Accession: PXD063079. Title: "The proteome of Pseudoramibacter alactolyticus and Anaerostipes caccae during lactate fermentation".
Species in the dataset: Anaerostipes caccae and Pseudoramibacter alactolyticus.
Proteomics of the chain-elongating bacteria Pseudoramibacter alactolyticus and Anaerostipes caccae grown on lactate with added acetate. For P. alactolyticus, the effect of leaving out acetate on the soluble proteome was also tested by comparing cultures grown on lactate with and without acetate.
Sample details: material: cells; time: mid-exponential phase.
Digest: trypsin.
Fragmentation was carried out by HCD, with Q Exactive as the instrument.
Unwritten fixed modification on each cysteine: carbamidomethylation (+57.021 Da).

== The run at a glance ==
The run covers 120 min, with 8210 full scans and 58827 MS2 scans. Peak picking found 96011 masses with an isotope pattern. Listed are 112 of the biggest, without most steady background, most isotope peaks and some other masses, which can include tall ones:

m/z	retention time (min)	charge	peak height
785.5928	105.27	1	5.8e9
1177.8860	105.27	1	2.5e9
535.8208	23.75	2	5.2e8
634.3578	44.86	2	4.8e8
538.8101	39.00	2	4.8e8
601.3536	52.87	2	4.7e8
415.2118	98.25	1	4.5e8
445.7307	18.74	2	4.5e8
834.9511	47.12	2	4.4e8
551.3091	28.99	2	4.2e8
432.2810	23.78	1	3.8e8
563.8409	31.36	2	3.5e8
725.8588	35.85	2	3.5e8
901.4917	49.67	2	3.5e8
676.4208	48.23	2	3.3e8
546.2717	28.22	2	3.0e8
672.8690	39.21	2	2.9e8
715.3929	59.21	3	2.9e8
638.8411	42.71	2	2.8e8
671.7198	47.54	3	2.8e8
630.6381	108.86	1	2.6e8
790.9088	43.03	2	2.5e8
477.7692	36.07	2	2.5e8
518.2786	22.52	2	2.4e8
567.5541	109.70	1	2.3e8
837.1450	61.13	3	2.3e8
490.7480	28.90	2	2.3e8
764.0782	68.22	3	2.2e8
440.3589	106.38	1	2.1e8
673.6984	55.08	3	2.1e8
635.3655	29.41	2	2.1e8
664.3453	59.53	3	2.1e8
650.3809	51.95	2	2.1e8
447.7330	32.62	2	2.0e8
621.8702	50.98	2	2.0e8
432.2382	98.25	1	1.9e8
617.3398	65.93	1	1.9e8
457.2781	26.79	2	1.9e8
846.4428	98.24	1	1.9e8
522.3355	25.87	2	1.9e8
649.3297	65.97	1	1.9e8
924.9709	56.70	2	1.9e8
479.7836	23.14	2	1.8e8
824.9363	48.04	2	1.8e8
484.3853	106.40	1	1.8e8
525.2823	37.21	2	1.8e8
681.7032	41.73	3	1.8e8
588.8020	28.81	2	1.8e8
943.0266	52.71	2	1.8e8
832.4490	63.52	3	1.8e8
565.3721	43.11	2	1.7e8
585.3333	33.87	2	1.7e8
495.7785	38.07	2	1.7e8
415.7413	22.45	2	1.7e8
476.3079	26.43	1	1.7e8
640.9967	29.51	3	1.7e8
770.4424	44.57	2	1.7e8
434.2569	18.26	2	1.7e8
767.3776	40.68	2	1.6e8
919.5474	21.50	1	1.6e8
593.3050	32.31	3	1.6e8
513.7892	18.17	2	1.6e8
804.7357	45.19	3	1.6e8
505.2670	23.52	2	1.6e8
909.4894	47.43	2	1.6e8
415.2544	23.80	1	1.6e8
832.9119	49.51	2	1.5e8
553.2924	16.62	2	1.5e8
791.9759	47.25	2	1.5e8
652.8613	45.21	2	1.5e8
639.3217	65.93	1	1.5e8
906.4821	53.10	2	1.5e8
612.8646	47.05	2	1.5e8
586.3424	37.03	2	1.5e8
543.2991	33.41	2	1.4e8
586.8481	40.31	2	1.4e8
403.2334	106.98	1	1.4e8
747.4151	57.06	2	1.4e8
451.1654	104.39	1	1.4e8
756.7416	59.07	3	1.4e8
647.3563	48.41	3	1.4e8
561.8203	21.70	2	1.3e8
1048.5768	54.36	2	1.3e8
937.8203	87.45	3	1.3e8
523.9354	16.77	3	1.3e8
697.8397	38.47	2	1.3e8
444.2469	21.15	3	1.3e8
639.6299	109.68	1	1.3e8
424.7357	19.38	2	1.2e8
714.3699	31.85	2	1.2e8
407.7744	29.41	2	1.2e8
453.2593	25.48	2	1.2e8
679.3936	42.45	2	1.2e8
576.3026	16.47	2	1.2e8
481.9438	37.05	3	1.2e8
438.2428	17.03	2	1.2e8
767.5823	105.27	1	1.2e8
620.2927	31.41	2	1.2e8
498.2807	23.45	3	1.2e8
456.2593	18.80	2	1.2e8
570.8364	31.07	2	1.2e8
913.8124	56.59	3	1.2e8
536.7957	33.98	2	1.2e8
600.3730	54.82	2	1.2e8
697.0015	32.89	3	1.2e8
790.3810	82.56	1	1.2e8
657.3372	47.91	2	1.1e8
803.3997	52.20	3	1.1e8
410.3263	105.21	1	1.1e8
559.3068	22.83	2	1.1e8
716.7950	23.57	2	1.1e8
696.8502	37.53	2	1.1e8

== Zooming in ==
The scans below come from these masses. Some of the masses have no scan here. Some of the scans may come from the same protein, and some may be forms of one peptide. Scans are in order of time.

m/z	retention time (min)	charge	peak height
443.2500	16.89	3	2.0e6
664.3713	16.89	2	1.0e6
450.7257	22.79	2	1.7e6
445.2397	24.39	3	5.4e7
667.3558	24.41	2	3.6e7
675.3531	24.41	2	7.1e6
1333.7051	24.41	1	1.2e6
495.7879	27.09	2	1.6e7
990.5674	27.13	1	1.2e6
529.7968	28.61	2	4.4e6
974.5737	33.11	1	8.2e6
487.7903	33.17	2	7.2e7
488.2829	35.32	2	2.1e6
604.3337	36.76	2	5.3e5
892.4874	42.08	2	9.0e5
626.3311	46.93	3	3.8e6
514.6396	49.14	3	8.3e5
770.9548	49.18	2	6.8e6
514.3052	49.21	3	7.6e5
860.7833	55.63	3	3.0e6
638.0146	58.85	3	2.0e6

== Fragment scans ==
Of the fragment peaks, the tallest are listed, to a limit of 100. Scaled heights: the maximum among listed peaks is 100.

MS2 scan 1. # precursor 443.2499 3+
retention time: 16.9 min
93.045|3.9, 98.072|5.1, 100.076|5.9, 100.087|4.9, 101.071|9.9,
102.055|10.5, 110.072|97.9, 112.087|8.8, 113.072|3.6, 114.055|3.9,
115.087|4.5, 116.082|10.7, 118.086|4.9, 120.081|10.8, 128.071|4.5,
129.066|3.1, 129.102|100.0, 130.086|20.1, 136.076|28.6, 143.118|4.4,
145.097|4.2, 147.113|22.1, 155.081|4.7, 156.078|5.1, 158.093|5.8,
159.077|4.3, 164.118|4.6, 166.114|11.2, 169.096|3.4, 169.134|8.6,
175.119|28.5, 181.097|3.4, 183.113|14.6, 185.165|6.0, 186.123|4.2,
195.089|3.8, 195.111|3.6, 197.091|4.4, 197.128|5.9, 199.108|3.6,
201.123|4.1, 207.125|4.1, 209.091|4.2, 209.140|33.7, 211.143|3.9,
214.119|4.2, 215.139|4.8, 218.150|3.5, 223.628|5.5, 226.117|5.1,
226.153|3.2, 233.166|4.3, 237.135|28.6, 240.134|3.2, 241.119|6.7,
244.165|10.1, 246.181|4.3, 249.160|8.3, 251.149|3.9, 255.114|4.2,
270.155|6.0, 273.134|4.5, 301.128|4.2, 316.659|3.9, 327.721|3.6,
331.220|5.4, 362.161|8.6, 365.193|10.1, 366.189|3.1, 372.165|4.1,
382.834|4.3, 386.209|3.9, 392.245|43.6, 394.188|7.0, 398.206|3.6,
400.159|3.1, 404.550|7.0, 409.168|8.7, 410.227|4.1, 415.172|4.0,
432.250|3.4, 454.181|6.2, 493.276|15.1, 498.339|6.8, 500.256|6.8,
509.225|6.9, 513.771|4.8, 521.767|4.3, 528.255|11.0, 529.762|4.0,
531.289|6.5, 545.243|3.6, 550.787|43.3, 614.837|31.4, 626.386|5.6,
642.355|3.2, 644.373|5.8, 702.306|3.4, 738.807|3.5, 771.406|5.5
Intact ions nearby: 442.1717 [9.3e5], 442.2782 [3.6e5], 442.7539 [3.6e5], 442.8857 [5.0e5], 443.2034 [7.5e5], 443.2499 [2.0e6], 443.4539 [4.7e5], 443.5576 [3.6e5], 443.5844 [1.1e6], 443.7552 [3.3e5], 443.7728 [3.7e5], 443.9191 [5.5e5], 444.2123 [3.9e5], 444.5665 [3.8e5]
Rank 1: VKDSDERPLLR
Confidence: 99%
Source protein: Shikimate kinase (aroK, B0MDT6, Anaerostipes caccae)
Assigned peaks:
175.12  y1
498.34  y4
327.72  y5++
392.25  y6++
493.28  y8++
550.79  y9++
614.84  y10++
410.23  y10+++
273.13  b5++
158.09  y1-NH3
211.14  b2-NH3
102.06  E immonium
112.09  R-NH3 immonium

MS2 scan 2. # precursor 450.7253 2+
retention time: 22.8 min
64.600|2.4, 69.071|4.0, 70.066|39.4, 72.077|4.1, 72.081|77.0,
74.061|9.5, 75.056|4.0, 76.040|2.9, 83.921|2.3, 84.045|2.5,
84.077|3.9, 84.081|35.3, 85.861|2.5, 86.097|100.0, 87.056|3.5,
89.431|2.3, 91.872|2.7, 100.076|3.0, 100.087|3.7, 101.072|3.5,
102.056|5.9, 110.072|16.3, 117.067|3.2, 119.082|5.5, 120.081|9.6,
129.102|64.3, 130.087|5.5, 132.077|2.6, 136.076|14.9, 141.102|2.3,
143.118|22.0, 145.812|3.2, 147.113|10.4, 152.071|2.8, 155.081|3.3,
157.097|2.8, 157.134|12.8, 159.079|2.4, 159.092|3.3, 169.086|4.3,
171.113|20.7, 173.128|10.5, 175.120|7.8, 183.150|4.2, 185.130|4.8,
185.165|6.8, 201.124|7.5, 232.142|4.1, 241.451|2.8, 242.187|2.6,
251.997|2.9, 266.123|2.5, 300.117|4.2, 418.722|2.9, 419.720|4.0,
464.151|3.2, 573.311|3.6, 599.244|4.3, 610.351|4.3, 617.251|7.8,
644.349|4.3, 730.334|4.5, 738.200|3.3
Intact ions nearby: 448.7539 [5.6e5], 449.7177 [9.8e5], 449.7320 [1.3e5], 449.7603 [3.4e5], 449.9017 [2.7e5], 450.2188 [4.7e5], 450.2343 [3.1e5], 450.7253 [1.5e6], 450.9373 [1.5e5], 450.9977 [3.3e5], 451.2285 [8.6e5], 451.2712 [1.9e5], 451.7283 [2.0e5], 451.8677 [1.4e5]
Rank 1: unassigned

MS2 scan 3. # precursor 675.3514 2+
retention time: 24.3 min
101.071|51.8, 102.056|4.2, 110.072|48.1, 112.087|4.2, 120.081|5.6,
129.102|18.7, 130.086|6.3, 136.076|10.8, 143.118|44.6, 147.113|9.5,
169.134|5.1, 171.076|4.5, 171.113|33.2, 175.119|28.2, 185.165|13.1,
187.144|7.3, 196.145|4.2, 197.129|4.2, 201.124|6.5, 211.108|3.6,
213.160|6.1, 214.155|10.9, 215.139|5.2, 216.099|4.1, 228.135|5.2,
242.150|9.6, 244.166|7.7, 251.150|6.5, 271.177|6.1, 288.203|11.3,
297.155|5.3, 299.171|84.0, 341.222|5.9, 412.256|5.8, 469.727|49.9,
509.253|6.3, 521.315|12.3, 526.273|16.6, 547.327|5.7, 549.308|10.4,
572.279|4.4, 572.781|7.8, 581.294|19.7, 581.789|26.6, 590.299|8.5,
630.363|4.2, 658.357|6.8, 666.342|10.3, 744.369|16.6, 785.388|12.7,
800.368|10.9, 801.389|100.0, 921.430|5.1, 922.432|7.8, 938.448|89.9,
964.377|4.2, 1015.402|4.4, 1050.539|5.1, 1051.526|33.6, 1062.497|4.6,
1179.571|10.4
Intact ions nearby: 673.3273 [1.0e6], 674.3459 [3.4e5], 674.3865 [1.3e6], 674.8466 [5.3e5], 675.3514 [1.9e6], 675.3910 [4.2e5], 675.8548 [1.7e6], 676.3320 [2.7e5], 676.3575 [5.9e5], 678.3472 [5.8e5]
Rank 1: no reliable match

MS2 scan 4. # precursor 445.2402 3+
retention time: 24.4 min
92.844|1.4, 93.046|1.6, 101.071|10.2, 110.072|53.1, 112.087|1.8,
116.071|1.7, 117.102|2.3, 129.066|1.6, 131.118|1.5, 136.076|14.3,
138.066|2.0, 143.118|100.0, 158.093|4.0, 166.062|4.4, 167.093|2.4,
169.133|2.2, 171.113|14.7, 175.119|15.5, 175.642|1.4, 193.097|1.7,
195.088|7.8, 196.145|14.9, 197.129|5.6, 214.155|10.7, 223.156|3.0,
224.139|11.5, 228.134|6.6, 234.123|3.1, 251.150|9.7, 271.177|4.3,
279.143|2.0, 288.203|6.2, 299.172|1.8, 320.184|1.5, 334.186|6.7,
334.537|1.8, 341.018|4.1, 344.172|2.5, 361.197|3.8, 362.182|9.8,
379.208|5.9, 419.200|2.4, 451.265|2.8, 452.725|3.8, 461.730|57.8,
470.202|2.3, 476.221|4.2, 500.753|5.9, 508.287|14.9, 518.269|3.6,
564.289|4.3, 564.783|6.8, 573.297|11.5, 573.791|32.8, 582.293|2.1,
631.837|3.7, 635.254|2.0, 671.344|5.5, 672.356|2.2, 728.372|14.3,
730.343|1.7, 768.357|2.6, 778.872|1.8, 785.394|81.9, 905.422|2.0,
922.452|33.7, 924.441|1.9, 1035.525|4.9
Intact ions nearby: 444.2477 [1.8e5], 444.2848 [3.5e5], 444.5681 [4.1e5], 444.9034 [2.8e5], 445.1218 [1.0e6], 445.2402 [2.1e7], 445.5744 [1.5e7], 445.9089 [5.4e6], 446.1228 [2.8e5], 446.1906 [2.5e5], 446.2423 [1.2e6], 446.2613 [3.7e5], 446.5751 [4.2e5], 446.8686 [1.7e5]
Rank 1: AVQLHGGYGYIR
Confidence: 99%
Source protein: Acyl-CoA dehydrogenase, C-terminal domain protein (ANACAC_00253, B0M9N1, Anaerostipes caccae)
Assigned peaks:
175.12  y1
288.20  y2
451.27  y3
508.29  y4
671.34  y5
728.37  y6
785.39  y7
922.45  y8
461.73  y8++
1035.53  y9
518.27  y9++
631.84  y11++
171.11  b2
299.17  b3
158.09  y1-NH3
905.42  y8-NH3
573.79  y10-NH3++
143.12  a2
271.18  a3
167.09  int. HG-CO
195.09  int. HG
223.16  int. LH-CO
228.13  int. VQ
251.15  int. LH
379.21  int. QLH
101.07  Q immonium
110.07  H immonium
112.09  R-NH3 immonium
136.08  Y immonium

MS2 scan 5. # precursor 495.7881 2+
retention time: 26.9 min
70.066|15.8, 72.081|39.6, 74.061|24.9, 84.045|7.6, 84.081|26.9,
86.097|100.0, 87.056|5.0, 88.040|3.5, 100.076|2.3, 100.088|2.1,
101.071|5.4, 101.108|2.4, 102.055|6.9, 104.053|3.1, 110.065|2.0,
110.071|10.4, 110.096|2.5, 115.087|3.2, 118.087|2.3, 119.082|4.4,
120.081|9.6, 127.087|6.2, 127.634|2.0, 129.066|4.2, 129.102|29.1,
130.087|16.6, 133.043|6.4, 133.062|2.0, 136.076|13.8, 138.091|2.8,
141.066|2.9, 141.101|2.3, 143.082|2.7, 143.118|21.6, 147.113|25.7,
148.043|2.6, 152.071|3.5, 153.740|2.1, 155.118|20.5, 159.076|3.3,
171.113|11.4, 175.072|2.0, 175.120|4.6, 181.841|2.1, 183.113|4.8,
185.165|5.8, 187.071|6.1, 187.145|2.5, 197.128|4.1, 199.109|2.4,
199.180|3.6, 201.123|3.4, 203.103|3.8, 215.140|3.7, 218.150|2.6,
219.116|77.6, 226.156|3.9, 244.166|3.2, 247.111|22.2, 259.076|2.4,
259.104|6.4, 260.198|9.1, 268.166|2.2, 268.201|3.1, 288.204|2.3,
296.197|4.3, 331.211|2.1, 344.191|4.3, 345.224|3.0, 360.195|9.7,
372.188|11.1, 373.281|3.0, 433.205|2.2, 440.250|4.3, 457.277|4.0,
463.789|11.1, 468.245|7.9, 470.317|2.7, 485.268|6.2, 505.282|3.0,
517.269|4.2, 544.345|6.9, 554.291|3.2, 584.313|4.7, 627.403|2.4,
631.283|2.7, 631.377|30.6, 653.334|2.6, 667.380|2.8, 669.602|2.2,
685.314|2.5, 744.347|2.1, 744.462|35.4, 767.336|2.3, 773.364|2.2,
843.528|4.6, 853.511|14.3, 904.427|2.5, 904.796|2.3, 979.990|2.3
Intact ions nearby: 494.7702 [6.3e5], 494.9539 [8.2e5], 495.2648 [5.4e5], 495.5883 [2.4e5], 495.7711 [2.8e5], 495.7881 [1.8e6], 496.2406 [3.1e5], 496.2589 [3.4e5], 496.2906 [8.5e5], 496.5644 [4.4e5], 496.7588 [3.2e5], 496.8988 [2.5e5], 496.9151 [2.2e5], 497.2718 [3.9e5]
Rank 1: M(+15.99)VISGNLLK
Confidence: 99%
Source protein: Acyl-CoA dehydrogenase, C-terminal domain protein (ANACAC_00253, B0M9N1, Anaerostipes caccae)
Assigned peaks:
147.11  y1
260.20  y2
373.28  y3
244.17  y4++
544.35  y5
631.38  y6
744.46  y7
843.53  y8
247.11  b2
360.20  b3
129.10  y1-H2O
130.09  y1-NH3
183.11  b2-CH4SO
296.20  b3-CH4SO
440.25  b5-CH4SO
554.29  b6-CH4SO
667.38  b7-CH4SO
219.12  a2
463.79  precursor-CH4SO++
201.12  int. IS
259.10  int. SGN
372.19  int. ISGN
72.08  V immonium
84.08  K-NH3 immonium
86.10  L/I immonium
87.06  N immonium
101.11  K immonium
104.05  M immonium

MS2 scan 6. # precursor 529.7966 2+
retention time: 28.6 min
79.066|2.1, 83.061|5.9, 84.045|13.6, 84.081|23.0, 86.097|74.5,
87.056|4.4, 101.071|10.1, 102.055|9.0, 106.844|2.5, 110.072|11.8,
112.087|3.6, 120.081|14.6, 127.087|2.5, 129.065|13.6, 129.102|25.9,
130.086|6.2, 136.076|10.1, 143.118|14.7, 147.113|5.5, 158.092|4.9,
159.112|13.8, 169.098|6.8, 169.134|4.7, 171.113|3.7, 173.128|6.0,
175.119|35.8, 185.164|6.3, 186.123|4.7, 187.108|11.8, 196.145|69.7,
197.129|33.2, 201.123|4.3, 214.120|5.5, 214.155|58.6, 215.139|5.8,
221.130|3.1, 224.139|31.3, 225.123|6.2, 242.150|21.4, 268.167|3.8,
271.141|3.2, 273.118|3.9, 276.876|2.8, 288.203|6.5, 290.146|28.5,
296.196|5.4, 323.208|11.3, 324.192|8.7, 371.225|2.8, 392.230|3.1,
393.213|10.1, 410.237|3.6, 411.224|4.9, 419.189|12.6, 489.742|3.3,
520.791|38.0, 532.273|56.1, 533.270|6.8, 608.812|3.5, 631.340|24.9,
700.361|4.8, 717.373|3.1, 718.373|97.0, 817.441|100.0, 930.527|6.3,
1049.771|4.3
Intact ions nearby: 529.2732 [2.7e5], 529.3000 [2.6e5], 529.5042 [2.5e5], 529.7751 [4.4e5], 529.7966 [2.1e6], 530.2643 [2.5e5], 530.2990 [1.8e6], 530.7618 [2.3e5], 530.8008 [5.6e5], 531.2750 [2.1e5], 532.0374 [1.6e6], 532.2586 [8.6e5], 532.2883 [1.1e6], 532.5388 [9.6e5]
Rank 1: QIVSVLEDR
Confidence: 99%
Source protein: Shikimate kinase (aroK, B0MDT6, Anaerostipes caccae)
Assigned peaks:
175.12  y1
290.15  y2
419.19  y3
532.27  y4
631.34  y5
718.37  y6
817.44  y7
930.53  y8
242.15  b2
158.09  y1-NH3
273.12  y2-NH3
700.36  y6-H2O
224.14  b2-H2O
225.12  b2-NH3
323.21  b3-H2O
324.19  b3-NH3
410.24  b4-H2O
411.22  b4-NH3
101.07  a1
214.16  a2
520.79  precursor-H2O++
159.11  int. VS-CO
169.10  int. VS-H2O
187.11  int. VS
84.05  E-H2O immonium
86.10  L/I immonium
102.06  E immonium
112.09  R-NH3 immonium

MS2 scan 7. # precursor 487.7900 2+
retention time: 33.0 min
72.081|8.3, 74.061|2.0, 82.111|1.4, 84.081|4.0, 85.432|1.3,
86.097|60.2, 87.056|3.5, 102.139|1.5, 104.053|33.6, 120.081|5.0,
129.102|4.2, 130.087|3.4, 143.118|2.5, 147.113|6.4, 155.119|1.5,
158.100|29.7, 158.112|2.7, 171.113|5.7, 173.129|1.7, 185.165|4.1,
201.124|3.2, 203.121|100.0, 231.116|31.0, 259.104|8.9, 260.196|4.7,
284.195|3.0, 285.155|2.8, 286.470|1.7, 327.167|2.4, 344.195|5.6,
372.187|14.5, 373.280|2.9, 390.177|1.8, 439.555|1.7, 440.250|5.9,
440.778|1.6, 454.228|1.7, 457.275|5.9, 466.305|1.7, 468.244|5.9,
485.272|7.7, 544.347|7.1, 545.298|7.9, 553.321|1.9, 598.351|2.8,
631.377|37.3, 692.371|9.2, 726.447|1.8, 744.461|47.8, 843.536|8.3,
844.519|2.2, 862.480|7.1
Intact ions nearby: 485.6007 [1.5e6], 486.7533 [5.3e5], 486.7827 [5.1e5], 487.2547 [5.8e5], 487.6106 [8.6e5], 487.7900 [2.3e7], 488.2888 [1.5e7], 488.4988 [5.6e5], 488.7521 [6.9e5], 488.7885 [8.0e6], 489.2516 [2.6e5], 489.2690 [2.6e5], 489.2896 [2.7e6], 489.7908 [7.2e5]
Compared with scan 5, this peptide measures about 16.00 Da lighter. Shared peaks include that scan's y1, y2, y3, y5, y6, y7 and y8. Moved by the same mass: that scan's b2 to 231.12, b3 to 344.20.
Rank 1: MVISGNLLK
Confidence: 99%
Source protein: Acyl-CoA dehydrogenase, C-terminal domain protein (ANACAC_00253, B0M9N1, Anaerostipes caccae)
Assigned peaks:
147.11  y1
260.20  y2
373.28  y3
544.35  y5
631.38  y6
744.46  y7
843.54  y8
231.12  b2
344.20  b3
129.10  y1-H2O
130.09  y1-NH3
726.45  y7-H2O
203.12  a2
173.13  int. IS-CO
201.12  int. IS
259.10  int. SGN
285.16  int. GNL
372.19  int. ISGN
72.08  V immonium
84.08  K-NH3 immonium
86.10  L/I immonium
87.06  N immonium
104.05  M immonium

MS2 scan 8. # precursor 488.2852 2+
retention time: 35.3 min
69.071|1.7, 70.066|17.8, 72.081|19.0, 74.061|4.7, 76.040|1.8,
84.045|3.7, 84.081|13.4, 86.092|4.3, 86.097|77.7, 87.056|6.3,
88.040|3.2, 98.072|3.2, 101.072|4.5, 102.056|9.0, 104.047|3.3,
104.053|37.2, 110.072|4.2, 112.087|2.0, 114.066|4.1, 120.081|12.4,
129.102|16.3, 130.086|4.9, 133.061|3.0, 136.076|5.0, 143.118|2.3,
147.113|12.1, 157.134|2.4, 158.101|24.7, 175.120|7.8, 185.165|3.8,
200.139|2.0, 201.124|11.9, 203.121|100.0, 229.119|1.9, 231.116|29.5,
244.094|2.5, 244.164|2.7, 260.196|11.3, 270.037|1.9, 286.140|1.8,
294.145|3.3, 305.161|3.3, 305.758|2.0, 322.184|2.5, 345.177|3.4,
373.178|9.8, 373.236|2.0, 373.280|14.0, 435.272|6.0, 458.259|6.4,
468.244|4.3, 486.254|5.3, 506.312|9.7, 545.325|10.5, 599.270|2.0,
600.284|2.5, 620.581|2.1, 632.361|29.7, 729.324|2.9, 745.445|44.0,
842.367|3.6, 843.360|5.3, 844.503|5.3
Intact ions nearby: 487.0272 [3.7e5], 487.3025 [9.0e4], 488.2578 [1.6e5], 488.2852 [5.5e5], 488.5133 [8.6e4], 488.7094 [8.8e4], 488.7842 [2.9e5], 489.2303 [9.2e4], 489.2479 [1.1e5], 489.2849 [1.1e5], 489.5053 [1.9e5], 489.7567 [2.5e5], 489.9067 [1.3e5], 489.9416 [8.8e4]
Against scan 7, the neutral mass is about 0.99 Da heavier. Shared peaks include that scan's b2, y1, y2 and y3. Moved by the same mass: that scan's y5 to 545.33, y6 to 632.36, y7 to 745.45.
Rank 1: MVISGN(+0.98)LLK
Confidence: 90%
Source protein: Acyl-CoA dehydrogenase, C-terminal domain protein (ANACAC_00253, B0M9N1, Anaerostipes caccae)
Assigned peaks:
147.11  y1
260.20  y2
373.28  y3
545.33  y5
632.36  y6
745.45  y7
844.50  y8
231.12  b2
129.10  y1-H2O
130.09  y1-NH3
203.12  a2
201.12  int. IS
229.12  int. N(+0.98)L
286.14  int. GN(+0.98)L
72.08  V immonium
84.08  K-NH3 immonium
86.10  L/I immonium
104.05  M immonium

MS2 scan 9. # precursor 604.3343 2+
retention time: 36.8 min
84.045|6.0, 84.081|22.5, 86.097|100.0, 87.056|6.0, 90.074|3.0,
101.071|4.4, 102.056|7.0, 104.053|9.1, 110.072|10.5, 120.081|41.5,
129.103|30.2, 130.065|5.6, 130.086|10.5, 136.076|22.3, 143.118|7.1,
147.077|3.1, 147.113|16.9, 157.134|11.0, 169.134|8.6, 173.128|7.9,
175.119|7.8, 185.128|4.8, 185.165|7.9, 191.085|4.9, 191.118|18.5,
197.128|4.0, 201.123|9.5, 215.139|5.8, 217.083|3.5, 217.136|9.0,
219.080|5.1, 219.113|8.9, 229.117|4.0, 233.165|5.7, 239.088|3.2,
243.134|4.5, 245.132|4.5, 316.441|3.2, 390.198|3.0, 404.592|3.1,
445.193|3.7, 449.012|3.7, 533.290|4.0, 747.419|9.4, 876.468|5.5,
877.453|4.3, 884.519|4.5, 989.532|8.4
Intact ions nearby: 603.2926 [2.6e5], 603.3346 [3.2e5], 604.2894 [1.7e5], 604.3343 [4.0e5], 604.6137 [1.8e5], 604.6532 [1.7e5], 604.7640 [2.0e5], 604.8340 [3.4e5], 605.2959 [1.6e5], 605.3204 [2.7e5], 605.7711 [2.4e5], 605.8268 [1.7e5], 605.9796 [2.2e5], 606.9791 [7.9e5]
Rank 1: AFIETLTGVEK
Confidence: 98%
Source protein: Pyruvate formate-lyase-activating enzyme (pflA, E6MHQ7, Pseudoramibacter alactolyticus)
Assigned peaks:
147.11  y1
533.29  y5
747.42  y7
876.47  y8
989.53  y9
219.11  b2
129.10  y1-H2O
130.09  y1-NH3
191.12  a2
197.13  int. TL-H2O
201.12  int. VE-CO
215.14  int. TL
229.12  int. VE
243.13  int. IE
390.20  int. FIE
84.05  E-H2O immonium
84.08  K-NH3 immonium
86.10  L/I immonium
102.06  E immonium
120.08  F immonium

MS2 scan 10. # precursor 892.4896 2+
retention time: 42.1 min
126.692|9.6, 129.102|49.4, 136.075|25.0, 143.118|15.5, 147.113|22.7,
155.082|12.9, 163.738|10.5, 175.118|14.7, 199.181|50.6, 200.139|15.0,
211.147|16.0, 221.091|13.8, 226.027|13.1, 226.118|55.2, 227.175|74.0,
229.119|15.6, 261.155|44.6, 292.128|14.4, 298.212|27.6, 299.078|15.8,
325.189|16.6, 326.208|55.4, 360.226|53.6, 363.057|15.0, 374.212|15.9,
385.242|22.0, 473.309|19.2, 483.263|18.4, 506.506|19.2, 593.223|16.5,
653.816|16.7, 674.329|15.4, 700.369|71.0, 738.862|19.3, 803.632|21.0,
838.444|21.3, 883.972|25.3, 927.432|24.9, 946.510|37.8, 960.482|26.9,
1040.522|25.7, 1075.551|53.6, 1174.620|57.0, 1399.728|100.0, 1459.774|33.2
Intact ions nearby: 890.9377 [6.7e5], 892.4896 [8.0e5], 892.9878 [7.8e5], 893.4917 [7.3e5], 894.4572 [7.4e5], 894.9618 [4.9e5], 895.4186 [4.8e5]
Rank 1: ILASPQVEMDQVIVNK
Confidence: 99%
Source protein: Shikimate kinase (aroK, B0MDT6, Anaerostipes caccae)
Assigned peaks:
147.11  y1
261.16  y2
360.23  y3
473.31  y4
946.51  y8
1075.55  y9
1174.62  y10
1399.73  y12
700.37  y12++
227.18  b2
298.21  b3
385.24  b4
129.10  y1-H2O
199.18  a2
883.97  precursor-NH3++
226.12  int. PQ
229.12  int. VE
325.19  int. PQV

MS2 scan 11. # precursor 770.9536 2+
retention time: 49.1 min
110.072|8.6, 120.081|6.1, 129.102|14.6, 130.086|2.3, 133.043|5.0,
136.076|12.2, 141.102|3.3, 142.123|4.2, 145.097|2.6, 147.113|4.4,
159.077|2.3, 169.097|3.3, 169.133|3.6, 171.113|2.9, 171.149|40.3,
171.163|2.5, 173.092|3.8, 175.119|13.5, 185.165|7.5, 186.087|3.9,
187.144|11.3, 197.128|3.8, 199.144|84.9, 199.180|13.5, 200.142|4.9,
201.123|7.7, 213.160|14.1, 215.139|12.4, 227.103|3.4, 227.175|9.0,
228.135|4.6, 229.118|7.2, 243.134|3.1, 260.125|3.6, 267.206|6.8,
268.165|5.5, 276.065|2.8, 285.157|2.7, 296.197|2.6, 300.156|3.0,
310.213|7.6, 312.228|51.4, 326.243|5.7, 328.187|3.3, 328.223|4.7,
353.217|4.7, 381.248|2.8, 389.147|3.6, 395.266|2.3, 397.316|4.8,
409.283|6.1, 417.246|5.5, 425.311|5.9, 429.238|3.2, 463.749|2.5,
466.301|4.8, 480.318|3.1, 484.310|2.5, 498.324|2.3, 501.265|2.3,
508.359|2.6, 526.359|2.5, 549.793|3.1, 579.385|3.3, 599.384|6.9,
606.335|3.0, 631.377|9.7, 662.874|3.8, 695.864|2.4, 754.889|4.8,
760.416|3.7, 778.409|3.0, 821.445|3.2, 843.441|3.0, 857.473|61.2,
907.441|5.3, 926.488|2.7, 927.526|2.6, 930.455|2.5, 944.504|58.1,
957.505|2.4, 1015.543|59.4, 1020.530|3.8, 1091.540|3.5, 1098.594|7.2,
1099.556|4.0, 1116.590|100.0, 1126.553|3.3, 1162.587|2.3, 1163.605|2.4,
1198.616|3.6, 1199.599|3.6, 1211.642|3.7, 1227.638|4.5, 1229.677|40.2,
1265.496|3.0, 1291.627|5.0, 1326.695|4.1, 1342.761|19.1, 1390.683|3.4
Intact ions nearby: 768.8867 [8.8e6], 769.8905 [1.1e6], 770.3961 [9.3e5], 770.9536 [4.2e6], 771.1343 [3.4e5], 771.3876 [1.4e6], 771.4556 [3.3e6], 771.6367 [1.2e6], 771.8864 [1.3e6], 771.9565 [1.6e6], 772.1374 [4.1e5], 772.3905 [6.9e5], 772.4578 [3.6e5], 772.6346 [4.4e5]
Rank 1: VVLLTASPETILER
Confidence: 99%
Source protein: Shikimate kinase (aroK, B0MDT6, Anaerostipes caccae)
Assigned peaks:
175.12  y1
417.25  y3
631.38  y5
760.42  y6
857.47  y7
429.24  y7++
944.50  y8
1015.54  y9
1116.59  y10
1229.68  y11
1342.76  y12
199.14  b2
312.23  b3
425.31  b4
526.36  b5
926.49  y8-H2O
463.75  y8-H2O++
1099.56  y10-NH3
549.79  y10-H2O++
606.34  y11-H2O++
662.87  y12-H2O++
579.39  b6-H2O
171.15  a2
397.32  a4
145.10  int. TA-CO
159.08  int. AS
173.09  int. TA
185.17  int. VL-CO
187.14  int. LT-CO
197.13  int. LT-H2O
199.18  int. LL-CO
213.16  int. VL
215.14  int. LT
227.10  int. PE
227.18  int. LL
243.13  int. LE
260.13  int. TAS
310.21  int. LLT-H2O
326.24  int. VLL
328.22  int. LLT

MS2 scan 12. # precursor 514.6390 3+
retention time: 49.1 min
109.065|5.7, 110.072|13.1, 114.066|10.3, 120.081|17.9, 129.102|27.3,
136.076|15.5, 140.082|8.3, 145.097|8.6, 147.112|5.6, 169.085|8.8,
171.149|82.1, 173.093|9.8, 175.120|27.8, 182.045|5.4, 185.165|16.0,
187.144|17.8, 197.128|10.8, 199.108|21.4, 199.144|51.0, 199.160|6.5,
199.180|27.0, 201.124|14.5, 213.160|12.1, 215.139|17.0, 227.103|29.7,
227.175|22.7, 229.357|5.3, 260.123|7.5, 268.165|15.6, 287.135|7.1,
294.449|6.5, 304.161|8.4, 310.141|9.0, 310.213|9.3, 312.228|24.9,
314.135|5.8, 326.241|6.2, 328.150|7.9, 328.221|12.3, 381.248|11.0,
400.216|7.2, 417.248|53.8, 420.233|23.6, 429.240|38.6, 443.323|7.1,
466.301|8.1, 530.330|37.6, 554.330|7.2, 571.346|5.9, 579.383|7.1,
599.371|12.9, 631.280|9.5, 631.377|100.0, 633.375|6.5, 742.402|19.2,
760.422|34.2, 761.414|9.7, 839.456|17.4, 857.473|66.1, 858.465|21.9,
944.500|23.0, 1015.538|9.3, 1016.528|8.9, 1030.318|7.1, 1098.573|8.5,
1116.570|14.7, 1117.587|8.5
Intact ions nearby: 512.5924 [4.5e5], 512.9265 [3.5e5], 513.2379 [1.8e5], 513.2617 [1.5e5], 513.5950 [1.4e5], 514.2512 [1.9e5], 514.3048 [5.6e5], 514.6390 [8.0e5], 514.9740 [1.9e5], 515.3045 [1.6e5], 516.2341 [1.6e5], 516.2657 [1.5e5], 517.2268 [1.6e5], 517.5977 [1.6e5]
Rank 1: VVLLTASPETILER with an M+1 precursor
Confidence: 99%
Source protein: Shikimate kinase (aroK, B0MDT6, Anaerostipes caccae)
Assigned peaks:
175.12  y1
304.16  y2
417.25  y3
530.33  y4
631.38  y5
760.42  y6
857.47  y7
429.24  y7++
944.50  y8
1015.54  y9
199.14  b2
312.23  b3
287.14  y2-NH3
400.22  y3-NH3
742.40  y6-H2O
839.46  y7-H2O
420.23  y7-H2O++
1098.57  y10-H2O
579.38  b6-H2O
171.15  a2
145.10  int. TA-CO
173.09  int. TA
185.17  int. VL-CO
187.14  int. LT-CO
197.13  int. LT-H2O
199.11  int. PE-CO
199.18  int. LL-CO
213.16  int. VL
215.14  int. LT
227.10  int. PE
227.18  int. LL
260.12  int. TAS
310.14  int. PET-H2O
310.21  int. LLT-H2O
314.14  int. SPE
326.24  int. VLL
328.15  int. PET
328.22  int. LLT

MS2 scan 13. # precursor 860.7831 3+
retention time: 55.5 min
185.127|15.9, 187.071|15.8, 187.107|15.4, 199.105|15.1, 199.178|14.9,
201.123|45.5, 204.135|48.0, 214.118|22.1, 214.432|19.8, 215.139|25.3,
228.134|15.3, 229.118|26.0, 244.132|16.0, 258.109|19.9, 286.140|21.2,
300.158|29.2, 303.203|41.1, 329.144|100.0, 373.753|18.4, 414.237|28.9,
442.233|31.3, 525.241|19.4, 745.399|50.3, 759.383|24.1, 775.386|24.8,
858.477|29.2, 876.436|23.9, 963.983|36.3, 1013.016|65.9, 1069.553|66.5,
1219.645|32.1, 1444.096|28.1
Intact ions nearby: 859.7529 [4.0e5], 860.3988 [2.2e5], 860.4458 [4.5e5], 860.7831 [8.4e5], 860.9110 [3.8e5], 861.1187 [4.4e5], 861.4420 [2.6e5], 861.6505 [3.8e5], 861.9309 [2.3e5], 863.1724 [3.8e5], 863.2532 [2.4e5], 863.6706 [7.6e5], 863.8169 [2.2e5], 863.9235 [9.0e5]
Rank 1: AAADIIVDTDHKNVEEIAEEIVGK with an M+1 precursor
Confidence: 90%
Source protein: Shikimate kinase (aroK, B0MDT6, Anaerostipes caccae)
Assigned peaks:
204.14  y2
303.20  y3
745.40  y7
858.48  y8
1013.02  y18++
1069.55  y19++
214.12  b3
329.14  b4
442.23  b5
187.11  y2-NH3
414.24  a5
185.13  int. IA
187.07  int. AD
201.12  int. DI-CO
229.12  int. DI
258.11  int. AAD
300.16  int. ADI

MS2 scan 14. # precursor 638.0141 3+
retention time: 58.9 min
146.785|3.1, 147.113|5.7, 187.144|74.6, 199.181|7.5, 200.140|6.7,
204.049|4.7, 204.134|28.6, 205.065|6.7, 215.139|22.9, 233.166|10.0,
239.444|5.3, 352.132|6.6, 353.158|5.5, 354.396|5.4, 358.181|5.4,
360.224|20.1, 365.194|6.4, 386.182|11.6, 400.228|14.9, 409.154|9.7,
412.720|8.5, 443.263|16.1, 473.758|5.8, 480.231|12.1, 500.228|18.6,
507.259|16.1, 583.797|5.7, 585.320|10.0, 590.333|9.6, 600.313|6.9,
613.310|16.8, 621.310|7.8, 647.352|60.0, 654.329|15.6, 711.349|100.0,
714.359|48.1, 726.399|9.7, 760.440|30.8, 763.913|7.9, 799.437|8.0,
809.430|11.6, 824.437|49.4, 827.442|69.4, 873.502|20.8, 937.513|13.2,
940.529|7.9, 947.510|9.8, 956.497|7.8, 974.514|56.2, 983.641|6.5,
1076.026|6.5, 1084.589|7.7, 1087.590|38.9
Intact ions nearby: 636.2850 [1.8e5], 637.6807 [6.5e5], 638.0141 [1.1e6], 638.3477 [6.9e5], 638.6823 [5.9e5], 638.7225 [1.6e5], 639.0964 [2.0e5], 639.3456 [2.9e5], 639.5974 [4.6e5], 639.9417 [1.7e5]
Rank 1: TLFTHNIFLIGFM(+15.99)GVGK with an M+1 precursor
Confidence: 99%
Source protein: Shikimate kinase (aroK, B0MDT6, Anaerostipes caccae)
Assigned peaks:
147.11  y1
204.13  y2
360.22  y4
507.26  y5
654.33  y6
711.35  y7
824.44  y8
412.72  y8++
937.51  y9
1084.59  y10
215.14  b2
600.31  b5
714.36  b6
827.44  b7
974.51  b8
1087.59  b9
443.26  y5-CH4SO
590.33  y6-CH4SO
647.35  y7-CH4SO
760.44  y8-CH4SO
809.43  b7-H2O
956.50  b8-H2O
187.14  a2
205.07  int. M(+15.99)G
352.13  int. GFM(+15.99)
353.16  int. THN
365.19  int. HNI
386.18  int. FTH
409.15  int. GFM(+15.99)G
500.23  int. FTHN

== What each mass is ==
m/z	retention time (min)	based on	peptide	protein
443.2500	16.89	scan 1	VKDSDERPLLR	aroK
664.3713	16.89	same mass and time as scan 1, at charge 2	VKDSDERPLLR	aroK
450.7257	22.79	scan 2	not assigned	-
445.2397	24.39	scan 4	AVQLHGGYGYIR	Acyl-CoA dehydrogenase, C-terminal domain protein (B0M9N1)
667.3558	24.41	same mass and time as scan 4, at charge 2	AVQLHGGYGYIR	Acyl-CoA dehydrogenase, C-terminal domain protein (B0M9N1)
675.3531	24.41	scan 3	not assigned	-
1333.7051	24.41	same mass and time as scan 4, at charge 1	AVQLHGGYGYIR	Acyl-CoA dehydrogenase, C-terminal domain protein (B0M9N1)
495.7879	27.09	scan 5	M(+15.99)VISGNLLK	Acyl-CoA dehydrogenase, C-terminal domain protein (B0M9N1)
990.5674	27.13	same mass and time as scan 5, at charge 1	M(+15.99)VISGNLLK	Acyl-CoA dehydrogenase, C-terminal domain protein (B0M9N1)
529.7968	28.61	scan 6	QIVSVLEDR	aroK
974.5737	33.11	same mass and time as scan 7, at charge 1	MVISGNLLK	Acyl-CoA dehydrogenase, C-terminal domain protein (B0M9N1)
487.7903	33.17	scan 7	MVISGNLLK	Acyl-CoA dehydrogenase, C-terminal domain protein (B0M9N1)
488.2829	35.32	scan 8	MVISGN(+0.98)LLK	Acyl-CoA dehydrogenase, C-terminal domain protein (B0M9N1)
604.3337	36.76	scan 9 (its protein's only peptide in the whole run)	AFIETLTGVEK	pflA (rests on one peptide)
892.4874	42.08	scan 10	ILASPQVEMDQVIVNK	aroK
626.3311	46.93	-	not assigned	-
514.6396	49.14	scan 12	VVLLTASPETILER with an M+1 precursor	aroK
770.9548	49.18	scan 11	VVLLTASPETILER	aroK
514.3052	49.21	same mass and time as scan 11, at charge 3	VVLLTASPETILER	aroK
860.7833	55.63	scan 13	AAADIIVDTDHKNVEEIAEEIVGK with an M+1 precursor	aroK
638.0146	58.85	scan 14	TLFTHNIFLIGFM(+15.99)GVGK with an M+1 precursor	aroK

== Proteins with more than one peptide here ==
- Scans 1, 6, 10, 11, 12, 13 and 14: 6 peptides of Shikimate kinase (aroK, B0MDT6, Anaerostipes caccae). These scans cover residues 17-25, 87-103, 113-128, 186-210 and 231-254 of its 258 residues.
- Scans 4, 5, 7 and 8: 2 peptides of Acyl-CoA dehydrogenase, C-terminal domain protein (ANACAC_00253, B0M9N1, Anaerostipes caccae). These scans cover residues 338-349 and 375-383 of its 383 residues.